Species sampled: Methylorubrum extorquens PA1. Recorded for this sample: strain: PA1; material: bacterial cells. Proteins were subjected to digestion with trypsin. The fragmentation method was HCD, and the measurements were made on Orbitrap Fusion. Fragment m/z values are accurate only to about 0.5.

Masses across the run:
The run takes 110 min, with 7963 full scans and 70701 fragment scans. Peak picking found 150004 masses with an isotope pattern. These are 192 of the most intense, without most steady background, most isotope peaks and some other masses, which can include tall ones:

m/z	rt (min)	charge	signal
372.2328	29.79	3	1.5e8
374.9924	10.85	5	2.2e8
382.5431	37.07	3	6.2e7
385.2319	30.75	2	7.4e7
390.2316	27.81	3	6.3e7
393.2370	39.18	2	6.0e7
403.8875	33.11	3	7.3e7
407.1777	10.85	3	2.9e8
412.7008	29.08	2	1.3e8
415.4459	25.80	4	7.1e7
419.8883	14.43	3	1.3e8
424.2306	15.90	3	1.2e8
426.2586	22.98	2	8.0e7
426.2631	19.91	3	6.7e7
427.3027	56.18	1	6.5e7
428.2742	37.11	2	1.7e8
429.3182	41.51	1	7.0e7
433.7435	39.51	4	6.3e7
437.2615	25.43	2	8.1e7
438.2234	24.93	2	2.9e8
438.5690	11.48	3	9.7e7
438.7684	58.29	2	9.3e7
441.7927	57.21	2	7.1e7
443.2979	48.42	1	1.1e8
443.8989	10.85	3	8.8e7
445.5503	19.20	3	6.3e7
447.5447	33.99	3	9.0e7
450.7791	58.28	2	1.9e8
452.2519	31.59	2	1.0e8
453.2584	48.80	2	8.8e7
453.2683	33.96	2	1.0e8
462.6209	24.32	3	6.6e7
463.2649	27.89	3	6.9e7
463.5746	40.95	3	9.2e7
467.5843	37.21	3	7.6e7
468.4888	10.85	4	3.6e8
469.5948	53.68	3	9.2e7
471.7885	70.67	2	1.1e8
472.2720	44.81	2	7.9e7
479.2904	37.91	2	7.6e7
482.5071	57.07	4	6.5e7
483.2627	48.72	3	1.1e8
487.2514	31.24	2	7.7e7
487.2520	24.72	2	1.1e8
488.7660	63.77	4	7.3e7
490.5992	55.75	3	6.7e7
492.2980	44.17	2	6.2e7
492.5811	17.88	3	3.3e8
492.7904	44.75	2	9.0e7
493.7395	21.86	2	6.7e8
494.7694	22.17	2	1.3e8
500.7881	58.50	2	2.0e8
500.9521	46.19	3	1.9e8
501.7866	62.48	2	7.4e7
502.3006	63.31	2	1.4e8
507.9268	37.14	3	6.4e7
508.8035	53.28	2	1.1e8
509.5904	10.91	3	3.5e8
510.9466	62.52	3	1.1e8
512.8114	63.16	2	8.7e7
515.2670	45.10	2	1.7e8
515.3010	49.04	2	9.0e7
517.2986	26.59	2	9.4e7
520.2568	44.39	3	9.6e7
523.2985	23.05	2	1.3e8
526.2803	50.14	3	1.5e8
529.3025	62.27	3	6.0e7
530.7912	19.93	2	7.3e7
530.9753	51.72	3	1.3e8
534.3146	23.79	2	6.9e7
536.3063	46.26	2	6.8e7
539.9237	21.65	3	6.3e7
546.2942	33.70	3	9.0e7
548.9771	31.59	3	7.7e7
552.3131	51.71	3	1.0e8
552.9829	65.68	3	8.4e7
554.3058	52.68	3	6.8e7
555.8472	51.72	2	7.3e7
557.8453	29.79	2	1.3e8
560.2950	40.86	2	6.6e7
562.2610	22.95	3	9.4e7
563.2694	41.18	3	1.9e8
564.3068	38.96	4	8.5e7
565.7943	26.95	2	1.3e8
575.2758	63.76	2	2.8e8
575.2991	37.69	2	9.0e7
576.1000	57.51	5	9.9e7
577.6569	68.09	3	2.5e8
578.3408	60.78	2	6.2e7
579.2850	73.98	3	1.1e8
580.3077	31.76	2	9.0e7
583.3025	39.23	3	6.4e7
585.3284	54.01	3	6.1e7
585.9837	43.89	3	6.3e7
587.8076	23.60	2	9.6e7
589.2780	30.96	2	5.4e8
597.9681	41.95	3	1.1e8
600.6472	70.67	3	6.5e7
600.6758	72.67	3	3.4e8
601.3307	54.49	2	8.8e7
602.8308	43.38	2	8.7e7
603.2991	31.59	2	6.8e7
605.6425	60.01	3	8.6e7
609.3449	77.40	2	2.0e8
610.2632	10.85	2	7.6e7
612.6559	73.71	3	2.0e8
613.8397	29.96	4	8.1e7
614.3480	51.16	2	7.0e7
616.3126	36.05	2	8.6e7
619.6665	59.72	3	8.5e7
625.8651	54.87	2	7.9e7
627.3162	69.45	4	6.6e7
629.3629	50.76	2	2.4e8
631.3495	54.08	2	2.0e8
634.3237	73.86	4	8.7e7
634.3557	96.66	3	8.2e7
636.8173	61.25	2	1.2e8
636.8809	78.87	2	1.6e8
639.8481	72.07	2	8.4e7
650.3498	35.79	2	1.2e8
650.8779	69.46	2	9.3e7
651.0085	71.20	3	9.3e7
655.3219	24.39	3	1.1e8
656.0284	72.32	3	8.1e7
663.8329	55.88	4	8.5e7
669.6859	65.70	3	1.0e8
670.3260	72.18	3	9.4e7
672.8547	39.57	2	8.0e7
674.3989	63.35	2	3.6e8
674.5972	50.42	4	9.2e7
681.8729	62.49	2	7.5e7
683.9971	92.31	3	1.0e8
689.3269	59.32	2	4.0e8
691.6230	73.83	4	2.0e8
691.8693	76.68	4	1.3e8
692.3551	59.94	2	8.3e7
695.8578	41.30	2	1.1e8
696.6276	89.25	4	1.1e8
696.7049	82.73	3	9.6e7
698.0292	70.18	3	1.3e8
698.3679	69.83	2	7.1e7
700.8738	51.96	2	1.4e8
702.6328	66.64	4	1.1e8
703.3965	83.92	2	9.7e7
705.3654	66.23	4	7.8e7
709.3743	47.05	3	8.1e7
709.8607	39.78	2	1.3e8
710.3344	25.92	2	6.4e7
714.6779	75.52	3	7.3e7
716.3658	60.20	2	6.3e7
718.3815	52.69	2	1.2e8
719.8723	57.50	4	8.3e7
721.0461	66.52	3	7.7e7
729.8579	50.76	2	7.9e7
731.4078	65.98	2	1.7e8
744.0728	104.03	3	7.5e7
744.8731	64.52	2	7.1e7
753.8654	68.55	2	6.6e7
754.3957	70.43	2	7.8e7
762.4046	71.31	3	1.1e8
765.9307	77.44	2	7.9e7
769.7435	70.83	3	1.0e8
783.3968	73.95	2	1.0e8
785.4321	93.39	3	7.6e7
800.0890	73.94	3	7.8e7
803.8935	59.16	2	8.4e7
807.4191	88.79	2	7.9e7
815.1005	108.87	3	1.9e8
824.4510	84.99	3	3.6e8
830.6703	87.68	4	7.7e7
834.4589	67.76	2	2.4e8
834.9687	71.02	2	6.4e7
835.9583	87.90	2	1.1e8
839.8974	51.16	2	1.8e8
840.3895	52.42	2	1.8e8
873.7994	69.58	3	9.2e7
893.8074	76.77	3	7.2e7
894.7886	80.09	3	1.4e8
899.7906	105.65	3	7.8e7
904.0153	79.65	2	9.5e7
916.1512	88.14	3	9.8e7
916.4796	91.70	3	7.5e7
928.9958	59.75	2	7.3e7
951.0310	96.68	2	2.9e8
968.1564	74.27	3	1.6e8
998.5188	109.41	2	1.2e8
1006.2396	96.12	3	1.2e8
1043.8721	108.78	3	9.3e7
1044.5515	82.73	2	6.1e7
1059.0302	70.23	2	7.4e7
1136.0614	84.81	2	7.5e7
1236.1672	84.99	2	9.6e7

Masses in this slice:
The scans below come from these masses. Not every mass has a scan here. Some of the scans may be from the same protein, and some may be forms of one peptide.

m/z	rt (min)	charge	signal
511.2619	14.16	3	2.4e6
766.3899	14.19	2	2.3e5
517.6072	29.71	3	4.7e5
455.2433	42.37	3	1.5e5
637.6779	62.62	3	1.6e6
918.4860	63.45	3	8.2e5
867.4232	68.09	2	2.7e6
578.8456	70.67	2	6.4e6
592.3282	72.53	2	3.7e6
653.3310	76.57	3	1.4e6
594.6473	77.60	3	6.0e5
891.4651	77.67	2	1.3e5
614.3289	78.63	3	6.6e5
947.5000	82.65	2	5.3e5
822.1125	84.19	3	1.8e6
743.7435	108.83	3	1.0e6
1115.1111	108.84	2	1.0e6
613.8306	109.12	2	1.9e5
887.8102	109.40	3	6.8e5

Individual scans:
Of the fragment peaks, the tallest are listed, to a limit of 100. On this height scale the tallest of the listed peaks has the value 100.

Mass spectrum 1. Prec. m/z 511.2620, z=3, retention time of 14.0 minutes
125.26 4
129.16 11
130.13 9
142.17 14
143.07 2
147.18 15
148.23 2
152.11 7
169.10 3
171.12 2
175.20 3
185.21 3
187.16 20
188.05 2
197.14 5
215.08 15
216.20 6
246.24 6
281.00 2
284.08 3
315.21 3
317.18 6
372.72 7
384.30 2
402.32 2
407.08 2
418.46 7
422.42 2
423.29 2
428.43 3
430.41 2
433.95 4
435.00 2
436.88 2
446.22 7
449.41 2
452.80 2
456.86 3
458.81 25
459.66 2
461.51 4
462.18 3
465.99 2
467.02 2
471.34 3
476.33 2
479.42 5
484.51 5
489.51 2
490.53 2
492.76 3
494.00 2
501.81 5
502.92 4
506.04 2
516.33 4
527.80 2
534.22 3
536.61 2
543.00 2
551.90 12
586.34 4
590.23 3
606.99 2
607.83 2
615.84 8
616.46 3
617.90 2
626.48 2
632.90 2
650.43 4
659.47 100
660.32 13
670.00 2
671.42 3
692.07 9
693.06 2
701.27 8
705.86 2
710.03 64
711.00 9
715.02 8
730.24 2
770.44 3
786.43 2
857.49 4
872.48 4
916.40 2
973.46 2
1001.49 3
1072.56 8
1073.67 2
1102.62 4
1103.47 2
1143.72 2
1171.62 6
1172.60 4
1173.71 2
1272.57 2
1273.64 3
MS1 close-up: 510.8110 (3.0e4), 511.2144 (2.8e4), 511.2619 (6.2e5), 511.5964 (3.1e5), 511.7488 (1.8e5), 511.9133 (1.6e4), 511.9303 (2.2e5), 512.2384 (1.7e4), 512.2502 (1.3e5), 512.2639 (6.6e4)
What each peak is: y1 +K 147.18; y2 +V 246.24; y3 +A 317.18; y4 +E 446.22; y8 916.40; y8++ 458.81; y9++ +D 516.33; y10 +A 1102.62; y10++ 551.90; y11++ +Q 615.84; y12++ +S 659.47; y13++ +T 710.03; b2 +LT 215.08; y1-H2O 129.16; b2-H2O 197.14; b3-H2O 284.08; a2 187.16; y13-NH3++ or y13-H2O++ 701.27; y10 13C 1103.47
ID: LTSQADARQDEAVK [99%]

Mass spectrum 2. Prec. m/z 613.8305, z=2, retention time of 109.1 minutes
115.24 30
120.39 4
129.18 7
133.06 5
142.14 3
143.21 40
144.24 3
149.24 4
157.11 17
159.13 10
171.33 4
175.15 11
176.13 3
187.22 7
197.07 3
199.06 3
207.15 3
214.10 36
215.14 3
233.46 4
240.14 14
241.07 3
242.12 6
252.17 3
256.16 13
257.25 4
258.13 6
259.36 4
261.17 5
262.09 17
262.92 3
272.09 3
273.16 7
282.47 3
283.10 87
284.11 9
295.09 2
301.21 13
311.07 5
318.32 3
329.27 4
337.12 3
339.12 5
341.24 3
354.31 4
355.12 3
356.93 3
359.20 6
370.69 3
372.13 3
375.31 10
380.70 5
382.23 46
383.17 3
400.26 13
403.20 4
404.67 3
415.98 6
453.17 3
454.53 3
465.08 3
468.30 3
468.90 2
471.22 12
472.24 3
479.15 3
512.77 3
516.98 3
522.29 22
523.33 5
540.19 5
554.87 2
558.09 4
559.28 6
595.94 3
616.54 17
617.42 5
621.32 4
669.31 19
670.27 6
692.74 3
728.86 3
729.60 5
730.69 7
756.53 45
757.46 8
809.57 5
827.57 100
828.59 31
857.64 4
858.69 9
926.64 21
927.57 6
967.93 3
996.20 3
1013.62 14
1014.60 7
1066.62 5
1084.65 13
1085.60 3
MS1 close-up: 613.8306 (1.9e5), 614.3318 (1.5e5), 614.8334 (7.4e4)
What each peak is: y1 +R 175.15; y2 +S 262.09; y3 +I 375.31; y4 +F 522.29; y5 +F 669.31; y6 +S 756.53; y7 +A 827.57; y8 +V 926.64; y9 +S 1013.62; y10 +A 1084.65; b1 +[Carbamyl]-V 143.21; b2 +A 214.10; b3 +S 301.21; b4 +V 400.26; b5 +A 471.22; y1-H2O 157.11; y7-H2O 809.57; y10-H2O 1066.62; b3-H2O 283.10; b4-H2O 382.23; a1 115.24; a3 273.16; b4-H2O 13C 383.17; b5 13C 472.24; y4 13C 523.33; y5 13C 670.27; y6 13C 757.46; y7 13C 828.59; y8 13C 927.57; y9 13C 1014.60; y10 13C 1085.60
ID: [Carbamyl]-VASVASFFISR [80%]

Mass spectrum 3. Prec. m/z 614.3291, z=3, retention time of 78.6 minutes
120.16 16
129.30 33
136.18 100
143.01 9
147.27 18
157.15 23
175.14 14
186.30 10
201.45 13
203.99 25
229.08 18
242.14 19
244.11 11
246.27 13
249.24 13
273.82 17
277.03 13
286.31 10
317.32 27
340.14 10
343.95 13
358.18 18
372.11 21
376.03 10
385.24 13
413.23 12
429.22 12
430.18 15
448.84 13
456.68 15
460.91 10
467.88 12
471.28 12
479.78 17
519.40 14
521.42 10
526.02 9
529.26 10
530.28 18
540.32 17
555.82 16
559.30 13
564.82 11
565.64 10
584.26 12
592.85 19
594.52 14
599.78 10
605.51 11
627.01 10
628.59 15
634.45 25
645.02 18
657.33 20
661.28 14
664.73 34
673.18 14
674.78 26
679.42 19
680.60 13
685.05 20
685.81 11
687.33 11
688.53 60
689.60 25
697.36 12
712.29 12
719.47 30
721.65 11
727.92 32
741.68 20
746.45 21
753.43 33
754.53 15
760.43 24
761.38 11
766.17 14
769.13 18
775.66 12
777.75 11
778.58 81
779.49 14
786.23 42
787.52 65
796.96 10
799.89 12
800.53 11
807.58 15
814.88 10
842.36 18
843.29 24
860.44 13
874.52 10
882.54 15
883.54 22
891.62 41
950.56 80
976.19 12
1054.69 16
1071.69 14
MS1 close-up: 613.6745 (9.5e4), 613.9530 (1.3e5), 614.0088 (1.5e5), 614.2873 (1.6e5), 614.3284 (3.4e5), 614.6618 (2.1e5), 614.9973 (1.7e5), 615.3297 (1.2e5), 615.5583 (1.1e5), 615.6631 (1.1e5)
What each peak is: y1 +K 147.27; y3 +IG 317.32; y5 +EL 559.30; y6 +E 688.53; y7 +V 787.52; y8 +Y 950.56; b6 679.42; b7 +V 778.58; b8 +L 891.62; b9 +Y 1054.69; y1-H2O 129.30; b7-H2O 760.43; a3 286.31; Y immonium 136.18; y6 13C 689.60; b7-H2O 13C 761.38; b7 13C 779.49
ID: NKAYSDVLYVEELIGK [99%]

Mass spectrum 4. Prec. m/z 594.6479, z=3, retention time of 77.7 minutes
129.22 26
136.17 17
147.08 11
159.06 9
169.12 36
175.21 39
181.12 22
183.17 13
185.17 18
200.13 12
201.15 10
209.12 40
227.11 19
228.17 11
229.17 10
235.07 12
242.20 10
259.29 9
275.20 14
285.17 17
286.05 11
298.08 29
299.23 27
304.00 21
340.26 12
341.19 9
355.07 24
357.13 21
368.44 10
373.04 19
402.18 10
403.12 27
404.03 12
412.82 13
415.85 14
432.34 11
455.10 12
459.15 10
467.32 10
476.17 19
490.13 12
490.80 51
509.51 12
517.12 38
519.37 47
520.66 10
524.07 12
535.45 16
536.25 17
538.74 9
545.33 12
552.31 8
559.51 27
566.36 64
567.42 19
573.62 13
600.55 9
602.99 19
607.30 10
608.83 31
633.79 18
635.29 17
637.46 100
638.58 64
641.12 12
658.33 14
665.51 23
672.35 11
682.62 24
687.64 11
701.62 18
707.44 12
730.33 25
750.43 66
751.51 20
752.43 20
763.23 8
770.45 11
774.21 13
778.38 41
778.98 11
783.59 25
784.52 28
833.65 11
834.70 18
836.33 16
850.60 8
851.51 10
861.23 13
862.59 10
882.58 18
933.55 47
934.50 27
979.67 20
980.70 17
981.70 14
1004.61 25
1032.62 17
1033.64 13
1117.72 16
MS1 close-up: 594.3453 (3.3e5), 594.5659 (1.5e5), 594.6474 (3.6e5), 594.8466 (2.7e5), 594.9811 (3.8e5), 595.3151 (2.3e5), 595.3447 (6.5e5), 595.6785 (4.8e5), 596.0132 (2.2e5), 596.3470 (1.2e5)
What each peak is: y1 +R 175.21; y4 +YVE 566.36; y5 +A 637.46; y6 +L 750.43; y13++ 778.38; b8 933.55; b9 +V 1032.62; b9++ 517.12; b10++ +L 573.62; b11++ +A 608.83; b8++ or b4-H2O 467.32; Y immonium 136.17; y4 13C 567.42; y6 13C 751.51; b8 13C 934.50; b9 13C 1033.64
ID: VKPC[Carbamidomethyl]DYVAVLAYVER [99%]

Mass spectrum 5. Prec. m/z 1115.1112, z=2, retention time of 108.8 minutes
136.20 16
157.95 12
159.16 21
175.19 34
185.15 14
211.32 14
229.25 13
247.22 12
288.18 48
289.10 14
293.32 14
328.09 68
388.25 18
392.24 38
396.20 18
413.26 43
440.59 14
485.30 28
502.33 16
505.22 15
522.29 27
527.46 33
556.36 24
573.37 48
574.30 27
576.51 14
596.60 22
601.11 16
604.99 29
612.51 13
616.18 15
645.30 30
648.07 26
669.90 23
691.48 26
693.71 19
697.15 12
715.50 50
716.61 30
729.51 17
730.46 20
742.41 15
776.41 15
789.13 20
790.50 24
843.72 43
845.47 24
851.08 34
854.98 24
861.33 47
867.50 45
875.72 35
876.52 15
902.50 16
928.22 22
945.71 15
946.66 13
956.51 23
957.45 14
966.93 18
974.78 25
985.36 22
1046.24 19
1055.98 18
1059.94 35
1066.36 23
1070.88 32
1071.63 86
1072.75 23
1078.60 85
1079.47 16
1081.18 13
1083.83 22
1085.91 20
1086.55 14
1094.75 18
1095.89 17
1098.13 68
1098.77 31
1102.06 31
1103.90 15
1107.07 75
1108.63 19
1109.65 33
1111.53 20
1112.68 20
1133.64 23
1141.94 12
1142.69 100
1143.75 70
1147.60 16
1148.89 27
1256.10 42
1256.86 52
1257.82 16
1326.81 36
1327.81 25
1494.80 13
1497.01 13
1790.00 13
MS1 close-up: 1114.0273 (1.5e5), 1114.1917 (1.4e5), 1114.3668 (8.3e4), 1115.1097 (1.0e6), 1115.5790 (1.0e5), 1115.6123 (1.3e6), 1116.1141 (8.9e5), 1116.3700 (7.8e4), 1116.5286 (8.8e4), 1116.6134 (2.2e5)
What each peak is: y1 +R 175.19; y2 +L 288.18; y4 +DV 502.33; y5 +A 573.37; y7 +AA 715.50; y8 +Q 843.72; y10 +DI 1071.63; y11 +A 1142.69; y13 +AI 1326.81; b7 790.50; y4-NH3 485.30; y5-NH3 556.36; a2 185.15; b9-H2O or y9 956.51; y15 or b14-H2O 1497.01; Y immonium 136.20; y7 13C 716.61; y10 13C 1072.75; y11 13C 1143.75; y13 13C 1327.81
ID: VIDLYEGLAIADIQAAADVLR [99%]

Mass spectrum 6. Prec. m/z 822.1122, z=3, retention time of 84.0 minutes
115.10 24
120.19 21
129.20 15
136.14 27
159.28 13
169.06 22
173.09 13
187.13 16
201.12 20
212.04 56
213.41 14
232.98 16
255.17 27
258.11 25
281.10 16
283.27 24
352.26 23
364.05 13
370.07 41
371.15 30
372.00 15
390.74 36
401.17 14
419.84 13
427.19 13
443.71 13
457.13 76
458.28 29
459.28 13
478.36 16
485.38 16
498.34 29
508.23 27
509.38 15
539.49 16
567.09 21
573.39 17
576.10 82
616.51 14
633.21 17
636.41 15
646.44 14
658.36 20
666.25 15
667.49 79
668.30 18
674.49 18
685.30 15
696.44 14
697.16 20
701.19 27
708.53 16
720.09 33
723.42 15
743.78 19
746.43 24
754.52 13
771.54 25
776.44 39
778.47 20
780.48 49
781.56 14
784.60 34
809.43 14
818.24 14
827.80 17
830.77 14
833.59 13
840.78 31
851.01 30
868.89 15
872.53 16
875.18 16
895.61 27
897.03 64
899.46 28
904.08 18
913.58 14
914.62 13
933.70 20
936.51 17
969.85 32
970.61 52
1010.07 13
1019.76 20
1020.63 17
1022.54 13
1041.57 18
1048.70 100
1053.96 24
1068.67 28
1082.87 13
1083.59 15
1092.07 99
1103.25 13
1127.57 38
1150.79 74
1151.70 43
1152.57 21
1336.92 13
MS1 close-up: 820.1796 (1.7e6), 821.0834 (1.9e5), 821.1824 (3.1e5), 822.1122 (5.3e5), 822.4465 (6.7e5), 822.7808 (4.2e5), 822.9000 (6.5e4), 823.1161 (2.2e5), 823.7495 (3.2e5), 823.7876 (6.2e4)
What each peak is: y4 457.13; y6 +PI 667.49; y7 +L 780.48; y7++ 390.74; y8 +D 895.61; y11 +PSA 1150.79; y11++ 576.10; y18++ 969.85; y19++ +V 1019.76; y21++ +SG 1092.07; y22++ +A 1127.57; b2 +GG 115.10; b3 +P 212.04; b4 +A 283.27; b5 +S 370.07; b6 +G 427.19; b19++ 899.46; b7-H2O 508.23; F immonium 120.19; y4 13C 458.28; y6 13C 668.30; y7 13C 781.56; y11 13C 1151.70
ID: GGPASGVFLQITADPSADLPIPGRK [99%]

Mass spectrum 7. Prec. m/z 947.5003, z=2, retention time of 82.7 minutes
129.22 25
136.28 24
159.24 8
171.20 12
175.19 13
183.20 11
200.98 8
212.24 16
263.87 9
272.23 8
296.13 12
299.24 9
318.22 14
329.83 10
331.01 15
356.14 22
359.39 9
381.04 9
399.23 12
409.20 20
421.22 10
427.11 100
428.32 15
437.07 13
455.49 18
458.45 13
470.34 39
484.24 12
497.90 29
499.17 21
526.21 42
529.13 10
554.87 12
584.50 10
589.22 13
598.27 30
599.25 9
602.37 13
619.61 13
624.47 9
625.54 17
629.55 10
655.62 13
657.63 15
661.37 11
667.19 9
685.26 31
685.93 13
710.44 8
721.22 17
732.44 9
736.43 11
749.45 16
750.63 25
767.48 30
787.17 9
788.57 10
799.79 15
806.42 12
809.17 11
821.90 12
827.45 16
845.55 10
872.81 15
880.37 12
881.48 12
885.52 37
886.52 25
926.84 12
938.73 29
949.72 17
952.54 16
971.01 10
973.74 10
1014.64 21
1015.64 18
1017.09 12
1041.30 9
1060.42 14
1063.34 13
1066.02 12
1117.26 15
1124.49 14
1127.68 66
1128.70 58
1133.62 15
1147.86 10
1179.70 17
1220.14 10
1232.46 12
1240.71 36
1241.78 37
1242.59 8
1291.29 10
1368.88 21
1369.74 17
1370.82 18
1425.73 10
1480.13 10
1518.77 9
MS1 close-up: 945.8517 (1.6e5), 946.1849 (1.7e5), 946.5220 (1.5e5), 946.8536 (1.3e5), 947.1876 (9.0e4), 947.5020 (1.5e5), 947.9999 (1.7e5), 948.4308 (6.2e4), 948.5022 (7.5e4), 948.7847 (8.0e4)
What each peak is: y1 +R 175.19; y4 +PVV 470.34; y5 +Q 598.27; y8 +SEA 885.52; y9 +E 1014.64; y10 +L 1127.68; y11 +I 1240.71; y12 +K 1368.88; y12++ 685.26; b3 +[Gln->pyro-Glu]-QDE 356.14; b4 +A 427.11; b5 +V 526.21; b7 +KI 767.48; b4-H2O 409.20; b7-H2O 749.45; a4 399.23; precursor-H2O++ 938.73; y5 13C 599.25; y8 13C 886.52; y10 13C 1128.70; y12 13C 1369.74
ID: [Gln->pyro-Glu]-QDEAVKILESEAQPVVR [99%]

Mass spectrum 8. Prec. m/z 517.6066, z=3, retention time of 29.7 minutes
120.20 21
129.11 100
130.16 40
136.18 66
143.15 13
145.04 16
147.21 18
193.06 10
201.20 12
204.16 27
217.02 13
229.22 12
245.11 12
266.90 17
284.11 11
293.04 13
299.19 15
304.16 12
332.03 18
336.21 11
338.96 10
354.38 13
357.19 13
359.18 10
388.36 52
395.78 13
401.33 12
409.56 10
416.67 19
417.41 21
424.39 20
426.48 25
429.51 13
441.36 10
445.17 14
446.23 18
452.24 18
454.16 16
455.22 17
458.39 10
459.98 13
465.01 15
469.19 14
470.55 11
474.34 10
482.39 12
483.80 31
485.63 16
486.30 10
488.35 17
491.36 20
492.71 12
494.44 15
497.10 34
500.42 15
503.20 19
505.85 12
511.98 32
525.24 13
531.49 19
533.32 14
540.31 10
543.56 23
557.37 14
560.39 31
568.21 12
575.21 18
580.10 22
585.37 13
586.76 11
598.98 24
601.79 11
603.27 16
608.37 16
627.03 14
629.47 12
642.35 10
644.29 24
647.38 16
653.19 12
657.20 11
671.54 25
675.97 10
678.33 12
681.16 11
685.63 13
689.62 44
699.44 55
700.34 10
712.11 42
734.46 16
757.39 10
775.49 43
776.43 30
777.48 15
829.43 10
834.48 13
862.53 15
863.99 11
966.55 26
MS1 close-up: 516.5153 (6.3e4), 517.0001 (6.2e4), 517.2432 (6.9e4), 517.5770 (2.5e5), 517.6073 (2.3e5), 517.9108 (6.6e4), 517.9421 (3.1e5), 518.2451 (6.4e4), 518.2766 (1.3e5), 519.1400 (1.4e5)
What each peak is: y1 +K 147.21; y2 +G 204.16; y5 +DLK 560.39; y6 +E 689.62; y9 +GGY 966.55; y9++ 483.80; y10++ +V 533.32; y13++ +LDE 712.11; b3 +KLD 357.19; b4 +E 486.30; b5 +V 585.37; b6 +G 642.35; b7 +G 699.44; b8 +Y 862.53; y1-H2O 129.11; precursor-H2O+++ 511.98; Y immonium 136.18; b7 13C 700.34
ID: KLDEVGGYEDLKGK [99%]

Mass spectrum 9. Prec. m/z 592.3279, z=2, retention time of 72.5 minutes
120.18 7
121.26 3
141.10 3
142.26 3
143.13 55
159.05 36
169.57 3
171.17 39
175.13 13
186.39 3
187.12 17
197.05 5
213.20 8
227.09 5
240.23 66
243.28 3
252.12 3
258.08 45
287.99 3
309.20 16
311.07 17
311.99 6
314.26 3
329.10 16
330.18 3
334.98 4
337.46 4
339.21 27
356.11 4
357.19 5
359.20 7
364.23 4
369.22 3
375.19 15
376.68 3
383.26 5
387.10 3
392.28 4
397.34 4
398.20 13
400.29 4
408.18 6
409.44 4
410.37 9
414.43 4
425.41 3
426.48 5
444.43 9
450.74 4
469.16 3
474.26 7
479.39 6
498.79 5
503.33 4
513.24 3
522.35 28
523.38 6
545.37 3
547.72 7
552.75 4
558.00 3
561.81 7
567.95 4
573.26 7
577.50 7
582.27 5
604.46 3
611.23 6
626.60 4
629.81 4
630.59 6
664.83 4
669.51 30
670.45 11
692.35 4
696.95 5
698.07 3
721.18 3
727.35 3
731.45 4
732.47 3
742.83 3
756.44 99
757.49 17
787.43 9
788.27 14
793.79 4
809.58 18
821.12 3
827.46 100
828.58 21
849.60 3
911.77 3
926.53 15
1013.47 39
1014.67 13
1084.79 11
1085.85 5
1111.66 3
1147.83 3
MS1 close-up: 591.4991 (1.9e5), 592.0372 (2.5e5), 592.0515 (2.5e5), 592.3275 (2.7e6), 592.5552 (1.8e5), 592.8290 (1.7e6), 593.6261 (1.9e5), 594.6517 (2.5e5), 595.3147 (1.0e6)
What each peak is: y1 +R 175.13; y3 +IS 375.19; y4 +F 522.35; y5 +F 669.51; y6 +S 756.44; y7 +A 827.46; y8 +V 926.53; y9 +S 1013.47; y10 +A 1084.79; b2 +VA 171.17; b3 +S 258.08; b8 809.58; b3-H2O 240.23; b4-H2O 339.21; b5-H2O 410.37; a2 143.13; a4 329.10; F immonium 120.18; y4 13C 523.38; y5 13C 670.45; y6 13C 757.49; y7 13C 828.58; y10 13C 1085.85
ID: VASVASFFISR [99%]

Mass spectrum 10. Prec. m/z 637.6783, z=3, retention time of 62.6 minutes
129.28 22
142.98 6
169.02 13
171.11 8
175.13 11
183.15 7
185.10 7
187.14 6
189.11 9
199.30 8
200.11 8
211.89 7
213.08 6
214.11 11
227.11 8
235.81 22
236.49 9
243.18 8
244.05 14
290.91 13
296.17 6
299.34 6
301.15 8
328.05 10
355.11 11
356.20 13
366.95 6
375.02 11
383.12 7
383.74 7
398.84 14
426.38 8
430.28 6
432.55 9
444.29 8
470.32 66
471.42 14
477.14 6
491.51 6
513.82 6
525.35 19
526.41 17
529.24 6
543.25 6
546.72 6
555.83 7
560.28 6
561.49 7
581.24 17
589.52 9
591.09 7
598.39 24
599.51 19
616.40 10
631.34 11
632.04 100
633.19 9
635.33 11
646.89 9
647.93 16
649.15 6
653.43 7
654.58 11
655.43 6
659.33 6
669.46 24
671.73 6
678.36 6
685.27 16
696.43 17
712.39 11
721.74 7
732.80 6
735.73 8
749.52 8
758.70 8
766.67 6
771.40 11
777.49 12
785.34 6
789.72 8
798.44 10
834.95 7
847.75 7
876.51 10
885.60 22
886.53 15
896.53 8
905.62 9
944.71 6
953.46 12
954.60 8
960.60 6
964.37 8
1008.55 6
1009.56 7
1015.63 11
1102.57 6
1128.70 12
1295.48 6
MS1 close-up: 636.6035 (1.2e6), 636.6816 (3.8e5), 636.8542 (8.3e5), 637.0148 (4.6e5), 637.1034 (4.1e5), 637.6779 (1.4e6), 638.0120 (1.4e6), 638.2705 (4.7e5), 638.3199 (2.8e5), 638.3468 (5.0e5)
Against scan 7, the neutral mass is about 17.03 Da heavier. Shared peaks include that scan's y1, y4, y5, y8 and y12++. Moved by the same mass: that scan's b4 to 444.29, b5 to 543.25.
What each peak is: y1 +R 175.13; y4 +PVV 470.32; y4++ 235.81; y5 +Q 598.39; y6 +A 669.46; y7 +E 798.44; y8 +S 885.60; y12++ 685.27; b2 +QD 244.05; b4 +EA 444.29; b5 +V 543.25; b2-NH3 227.11; b3-H2O 355.11; b5-H2O 525.35; b6-H2O 653.43; b9-H2O 1008.55; b9-NH3 1009.56; b13-H2O++ 712.39; b3-NH3 or y3-NH3 356.20; precursor-H2O+++ 632.04; y4 13C 471.42; y8 13C 886.53
ID: QDEAVKILESEAQPVVR [99%]

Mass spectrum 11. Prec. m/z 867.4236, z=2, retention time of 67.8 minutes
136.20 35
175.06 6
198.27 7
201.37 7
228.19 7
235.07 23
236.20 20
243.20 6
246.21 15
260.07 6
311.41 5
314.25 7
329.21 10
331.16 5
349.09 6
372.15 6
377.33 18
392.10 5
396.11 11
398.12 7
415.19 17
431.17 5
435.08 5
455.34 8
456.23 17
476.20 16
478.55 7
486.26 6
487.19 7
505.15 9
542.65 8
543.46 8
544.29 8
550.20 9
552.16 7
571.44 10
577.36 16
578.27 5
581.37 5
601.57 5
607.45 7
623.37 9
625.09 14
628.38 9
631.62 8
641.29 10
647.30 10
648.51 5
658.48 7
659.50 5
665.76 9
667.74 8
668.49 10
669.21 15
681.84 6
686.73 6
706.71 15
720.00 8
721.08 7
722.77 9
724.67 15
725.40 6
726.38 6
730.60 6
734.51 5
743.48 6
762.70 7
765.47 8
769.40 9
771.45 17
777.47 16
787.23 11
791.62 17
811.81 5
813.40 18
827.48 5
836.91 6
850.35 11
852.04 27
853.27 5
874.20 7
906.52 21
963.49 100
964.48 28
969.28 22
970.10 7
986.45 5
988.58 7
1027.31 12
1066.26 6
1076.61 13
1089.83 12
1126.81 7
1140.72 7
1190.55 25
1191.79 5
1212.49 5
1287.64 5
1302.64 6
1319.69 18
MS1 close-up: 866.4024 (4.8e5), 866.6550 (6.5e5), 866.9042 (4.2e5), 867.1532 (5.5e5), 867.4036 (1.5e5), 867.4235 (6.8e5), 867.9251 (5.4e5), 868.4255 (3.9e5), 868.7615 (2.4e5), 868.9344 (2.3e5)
What each peak is: y1 +R 175.06; y2 +A 246.21; y3 +M 377.33; y4 +V 476.20; y5 +T 577.36; y7 +AE 777.47; y8 +E 906.52; y9 +G 963.49; y10 +I 1076.61; y11 +N 1190.55; y12 +E 1319.69; b4 415.19; b5 +E 544.29; b6 +N 658.48; b7 +I 771.45; y2-H2O 228.19; y12-NH3 1302.64; b6-NH3 641.29; a7 743.48; y5 13C 578.27; y9 13C 964.48
ID: ATLEENIGEAETVMAR [99%]

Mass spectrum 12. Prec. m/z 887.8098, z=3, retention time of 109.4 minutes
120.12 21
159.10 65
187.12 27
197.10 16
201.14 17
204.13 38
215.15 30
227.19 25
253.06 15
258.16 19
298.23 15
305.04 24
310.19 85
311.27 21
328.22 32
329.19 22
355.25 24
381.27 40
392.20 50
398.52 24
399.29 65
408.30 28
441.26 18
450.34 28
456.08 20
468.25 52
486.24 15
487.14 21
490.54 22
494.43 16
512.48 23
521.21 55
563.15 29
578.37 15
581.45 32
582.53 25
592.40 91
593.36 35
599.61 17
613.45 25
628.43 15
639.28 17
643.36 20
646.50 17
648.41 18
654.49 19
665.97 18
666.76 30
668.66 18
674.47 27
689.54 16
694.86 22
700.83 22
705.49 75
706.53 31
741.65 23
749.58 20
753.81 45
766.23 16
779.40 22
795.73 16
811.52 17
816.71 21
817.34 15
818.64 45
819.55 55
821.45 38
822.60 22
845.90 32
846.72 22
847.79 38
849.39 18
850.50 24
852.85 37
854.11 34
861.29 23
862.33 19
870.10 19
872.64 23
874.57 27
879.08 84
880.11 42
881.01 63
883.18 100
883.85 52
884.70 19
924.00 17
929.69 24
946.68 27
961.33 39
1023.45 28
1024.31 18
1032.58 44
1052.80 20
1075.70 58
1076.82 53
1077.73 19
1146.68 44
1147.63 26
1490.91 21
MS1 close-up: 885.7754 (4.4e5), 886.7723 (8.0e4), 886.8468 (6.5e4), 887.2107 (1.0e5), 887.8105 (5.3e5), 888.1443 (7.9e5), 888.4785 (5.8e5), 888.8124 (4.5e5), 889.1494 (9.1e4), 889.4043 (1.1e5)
What each peak is: y2 +GK 204.13; y4 +ST 392.20; y5 +E 521.21; y6 +A 592.40; y7 +I 705.49; y8 +L 818.64; y9 +Q 946.68; y10 +E 1075.70; y11 +A 1146.68; y14 +GTW 1490.91; y15++ +F 819.55; y16++ +T 870.10; b2 +IT 215.15; b3 +I 328.22; b4 +I 441.26; b5 +A 512.48; b6 +S 599.61; b5-H2O 494.43; b6-H2O 581.45; b15-H2O++ 749.58; y2-NH3 or a2 187.12; F immonium 120.12; W immonium 159.10; y6 13C 593.36; y7 13C 706.53; y11 13C 1147.63
ID: ITIIASPGIGTFGTWAEQLIAESTGK [99%]

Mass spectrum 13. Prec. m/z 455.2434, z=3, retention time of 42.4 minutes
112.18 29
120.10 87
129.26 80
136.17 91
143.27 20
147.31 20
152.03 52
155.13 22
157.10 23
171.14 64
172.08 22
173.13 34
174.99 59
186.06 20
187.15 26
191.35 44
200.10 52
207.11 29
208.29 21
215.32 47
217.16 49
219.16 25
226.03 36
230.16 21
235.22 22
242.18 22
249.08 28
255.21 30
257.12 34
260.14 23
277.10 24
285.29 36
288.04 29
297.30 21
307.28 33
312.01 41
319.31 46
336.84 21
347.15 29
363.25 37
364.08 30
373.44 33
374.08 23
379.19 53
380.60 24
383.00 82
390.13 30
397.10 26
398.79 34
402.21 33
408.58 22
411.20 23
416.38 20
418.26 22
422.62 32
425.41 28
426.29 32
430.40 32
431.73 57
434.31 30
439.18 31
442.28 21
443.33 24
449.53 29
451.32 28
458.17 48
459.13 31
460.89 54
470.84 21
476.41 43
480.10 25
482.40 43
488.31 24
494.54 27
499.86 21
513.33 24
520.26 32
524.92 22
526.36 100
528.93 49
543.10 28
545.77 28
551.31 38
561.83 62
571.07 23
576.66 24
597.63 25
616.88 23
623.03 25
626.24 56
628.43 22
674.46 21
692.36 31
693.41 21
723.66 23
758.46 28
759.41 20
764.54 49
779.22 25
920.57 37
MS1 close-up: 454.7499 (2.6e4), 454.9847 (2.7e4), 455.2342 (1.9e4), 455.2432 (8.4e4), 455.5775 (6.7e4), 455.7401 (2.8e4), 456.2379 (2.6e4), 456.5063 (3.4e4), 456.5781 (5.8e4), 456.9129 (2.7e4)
What each peak is: y1 +R 174.99; y3 +FG 379.19; y7 764.54; y7++ 383.00; y9 +GV 920.57; y9++ 460.89; y10++ +M 526.36; y11++ +A 561.83; y12++ +A 597.63; y12+++ 398.79; y13++ +G 626.24; b2 +LG 171.14; b3 +A 242.18; y1-H2O or b4++ 157.10; precursor-H2O+++ 449.53; F immonium 120.10
ID: LGAAMGVAAKDFGR [99%]

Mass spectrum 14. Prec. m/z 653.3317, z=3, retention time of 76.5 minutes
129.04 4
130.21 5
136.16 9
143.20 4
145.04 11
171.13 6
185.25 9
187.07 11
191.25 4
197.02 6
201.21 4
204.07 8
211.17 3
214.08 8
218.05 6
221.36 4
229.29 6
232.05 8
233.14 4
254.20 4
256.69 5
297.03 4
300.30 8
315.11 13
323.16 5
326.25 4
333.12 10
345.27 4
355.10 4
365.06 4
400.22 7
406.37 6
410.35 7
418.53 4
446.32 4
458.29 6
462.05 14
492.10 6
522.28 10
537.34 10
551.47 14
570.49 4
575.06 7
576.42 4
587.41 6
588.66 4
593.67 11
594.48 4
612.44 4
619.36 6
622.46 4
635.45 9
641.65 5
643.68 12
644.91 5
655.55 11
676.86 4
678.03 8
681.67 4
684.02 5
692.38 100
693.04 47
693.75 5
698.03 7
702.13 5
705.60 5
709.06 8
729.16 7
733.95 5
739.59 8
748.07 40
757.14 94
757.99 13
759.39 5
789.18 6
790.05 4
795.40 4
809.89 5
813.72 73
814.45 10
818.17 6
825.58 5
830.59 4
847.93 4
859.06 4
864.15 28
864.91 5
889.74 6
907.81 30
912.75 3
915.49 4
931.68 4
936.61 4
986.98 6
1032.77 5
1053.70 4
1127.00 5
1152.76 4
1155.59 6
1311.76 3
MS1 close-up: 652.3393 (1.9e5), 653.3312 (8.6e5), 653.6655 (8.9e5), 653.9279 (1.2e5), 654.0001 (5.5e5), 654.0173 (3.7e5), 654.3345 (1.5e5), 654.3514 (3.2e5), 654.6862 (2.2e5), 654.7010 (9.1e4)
What each peak is: y3 +LGR 345.27; y5 +YF 655.55; y8++ +FRD 537.34; y11++ +PNV 692.38; y11+++ 462.05; y12++ +E 757.14; y13++ +L 813.72; y15++ +ST 907.81; b2 +SG 145.04; b4 +ST 333.12; b5 +L 446.32; b13++ 733.95; y12-H2O++ 748.07; b4-H2O 315.11; a3 204.07; b3-H2O or y2-H2O 214.08; y10++ or b12-H2O++ 643.68; y14++ or b15++ 864.15; Y immonium 136.16
ID: SGSTLEPNVFRDYFLGR [99%]

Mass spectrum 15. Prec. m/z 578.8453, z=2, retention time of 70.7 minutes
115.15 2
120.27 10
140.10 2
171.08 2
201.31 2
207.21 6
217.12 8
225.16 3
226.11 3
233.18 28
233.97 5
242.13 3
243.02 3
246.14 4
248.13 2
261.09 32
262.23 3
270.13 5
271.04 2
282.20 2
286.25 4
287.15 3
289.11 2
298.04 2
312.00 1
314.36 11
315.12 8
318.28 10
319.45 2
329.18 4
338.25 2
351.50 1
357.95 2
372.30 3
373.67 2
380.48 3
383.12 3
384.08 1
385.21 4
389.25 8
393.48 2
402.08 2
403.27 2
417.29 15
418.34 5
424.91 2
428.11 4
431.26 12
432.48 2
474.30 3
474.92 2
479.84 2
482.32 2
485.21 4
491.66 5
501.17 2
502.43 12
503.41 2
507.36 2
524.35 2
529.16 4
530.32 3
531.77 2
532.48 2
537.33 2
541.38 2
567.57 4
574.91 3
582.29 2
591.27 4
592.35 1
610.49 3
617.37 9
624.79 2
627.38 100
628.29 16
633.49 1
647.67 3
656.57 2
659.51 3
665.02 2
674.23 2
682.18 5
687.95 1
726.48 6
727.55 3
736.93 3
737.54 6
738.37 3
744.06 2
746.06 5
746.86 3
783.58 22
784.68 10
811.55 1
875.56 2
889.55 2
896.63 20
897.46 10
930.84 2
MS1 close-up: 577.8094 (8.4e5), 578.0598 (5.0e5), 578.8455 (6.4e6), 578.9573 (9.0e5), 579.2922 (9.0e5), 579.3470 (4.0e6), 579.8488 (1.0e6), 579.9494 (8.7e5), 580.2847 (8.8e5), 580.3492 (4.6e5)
What each peak is: y6 627.38; y6++ 314.36; y7 +V 726.48; y8 +G 783.58; y9 +L 896.63; b2 +IF 261.09; b4 +LG 431.26; y4-NH3 385.21; b7-H2O 737.54; a2 233.18; a4 403.27; F immonium 120.27; y6 13C 628.29; y8 13C 784.68; y9 13C 897.46
ID: IFLGVPQIGGR [99%]

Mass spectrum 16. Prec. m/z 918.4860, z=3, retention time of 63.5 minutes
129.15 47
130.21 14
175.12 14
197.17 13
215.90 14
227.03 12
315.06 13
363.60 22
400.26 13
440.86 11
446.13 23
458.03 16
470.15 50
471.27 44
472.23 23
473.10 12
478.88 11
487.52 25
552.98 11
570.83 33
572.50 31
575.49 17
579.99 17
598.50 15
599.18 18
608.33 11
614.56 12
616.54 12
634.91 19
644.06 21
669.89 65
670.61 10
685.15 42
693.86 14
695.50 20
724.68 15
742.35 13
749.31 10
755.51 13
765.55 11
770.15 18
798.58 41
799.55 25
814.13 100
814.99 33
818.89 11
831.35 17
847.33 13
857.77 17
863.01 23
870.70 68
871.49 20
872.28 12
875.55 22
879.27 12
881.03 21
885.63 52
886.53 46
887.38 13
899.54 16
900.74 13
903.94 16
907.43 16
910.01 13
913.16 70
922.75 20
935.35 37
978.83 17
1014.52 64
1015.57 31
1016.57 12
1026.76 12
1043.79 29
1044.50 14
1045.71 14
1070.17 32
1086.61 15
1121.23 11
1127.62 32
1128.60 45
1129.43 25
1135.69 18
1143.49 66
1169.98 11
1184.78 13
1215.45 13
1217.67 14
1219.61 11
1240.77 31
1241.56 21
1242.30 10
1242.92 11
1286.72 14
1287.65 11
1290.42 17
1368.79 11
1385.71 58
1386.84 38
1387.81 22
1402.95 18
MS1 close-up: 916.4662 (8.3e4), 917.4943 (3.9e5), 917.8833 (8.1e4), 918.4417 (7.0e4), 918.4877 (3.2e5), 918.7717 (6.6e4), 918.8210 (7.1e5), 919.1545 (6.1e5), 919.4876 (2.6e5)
Against scan 10, this peptide measures about 842.42 Da heavier. The peaks in common include scan 10's y1, y4, y5, y7, y8 and y12++. Moved by the same mass: that scan's b2 to 1086.61 (b10 here), b4 to 1286.72 (b12 here), b5 to 1385.71 (b13 here).
What each peak is: y1 +R 175.12; y4 +PVV 470.15; y5 +Q 598.50; y7 +EA 798.58; y8 +S 885.63; y9 +E 1014.52; y10 +L 1127.62; y11 +I 1240.77; y12 +K 1368.79; y12++ 685.15; y14++ +AV 770.15; b6 616.54; b10 1086.61; b11 +E 1215.45; b11++ 608.33; b12 +A 1286.72; b12++ 644.06; b13 +V 1385.71; b15++ +KI 814.13; b16++ +L 870.70; b17++ +E 935.35; b18++ +S 978.83; b24++ 1290.42; b2-H2O 197.17; y7 13C 799.55; y9 13C 1015.57; b12 13C 1287.65; b13 13C 1386.84
ID: LTSQADARQDEAVKILESEAQPVVR [99%]

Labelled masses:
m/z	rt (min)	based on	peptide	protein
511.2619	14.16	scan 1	LTSQADARQDEAVK	tal
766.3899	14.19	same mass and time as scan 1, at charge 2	LTSQADARQDEAVK	tal
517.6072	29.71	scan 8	KLDEVGGYEDLKGK	tal
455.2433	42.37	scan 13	LGAAMGVAAKDFGR	tal
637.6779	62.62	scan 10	QDEAVKILESEAQPVVR	tal
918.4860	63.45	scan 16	LTSQADARQDEAVKILESEAQPVVR	tal
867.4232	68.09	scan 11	ATLEENIGEAETVMAR	tal
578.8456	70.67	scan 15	IFLGVPQIGGR	tal
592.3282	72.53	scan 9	VASVASFFISR	tal
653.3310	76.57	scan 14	SGSTLEPNVFRDYFLGR	tal
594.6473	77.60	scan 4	VKPC[Carbamidomethyl]DYVAVLAYVER	tal
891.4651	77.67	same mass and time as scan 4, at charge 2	VKPC[Carbamidomethyl]DYVAVLAYVER	tal
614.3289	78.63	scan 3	NKAYSDVLYVEELIGK	tal
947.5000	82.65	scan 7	[Gln->pyro-Glu]-QDEAVKILESEAQPVVR	tal
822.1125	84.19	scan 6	GGPASGVFLQITADPSADLPIPGRK	tal
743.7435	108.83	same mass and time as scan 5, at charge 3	VIDLYEGLAIADIQAAADVLR	tal
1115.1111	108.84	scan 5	VIDLYEGLAIADIQAAADVLR	tal
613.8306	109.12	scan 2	[Carbamyl]-VASVASFFISR (uncertain)	tal, if the peptide is right
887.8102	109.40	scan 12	ITIIASPGIGTFGTWAEQLIAESTGK	tal

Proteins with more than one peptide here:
- Scans 1, 3, 4, 5, 6, 7, 8, 9, 10, 11, 12, 13, 14, 15 and 16: 14 peptides of Transaldolase (tal, A0A2N9AJL0, Methylorubrum extorquens). These scans cover residues 74-94, 197-207, 215-228, 272-287, 309-324, 508-524, 560-570, 617-630, 633-658, 688-712, 810-824 and 865-889 of its 941 residues. Scan 2 may belong here too.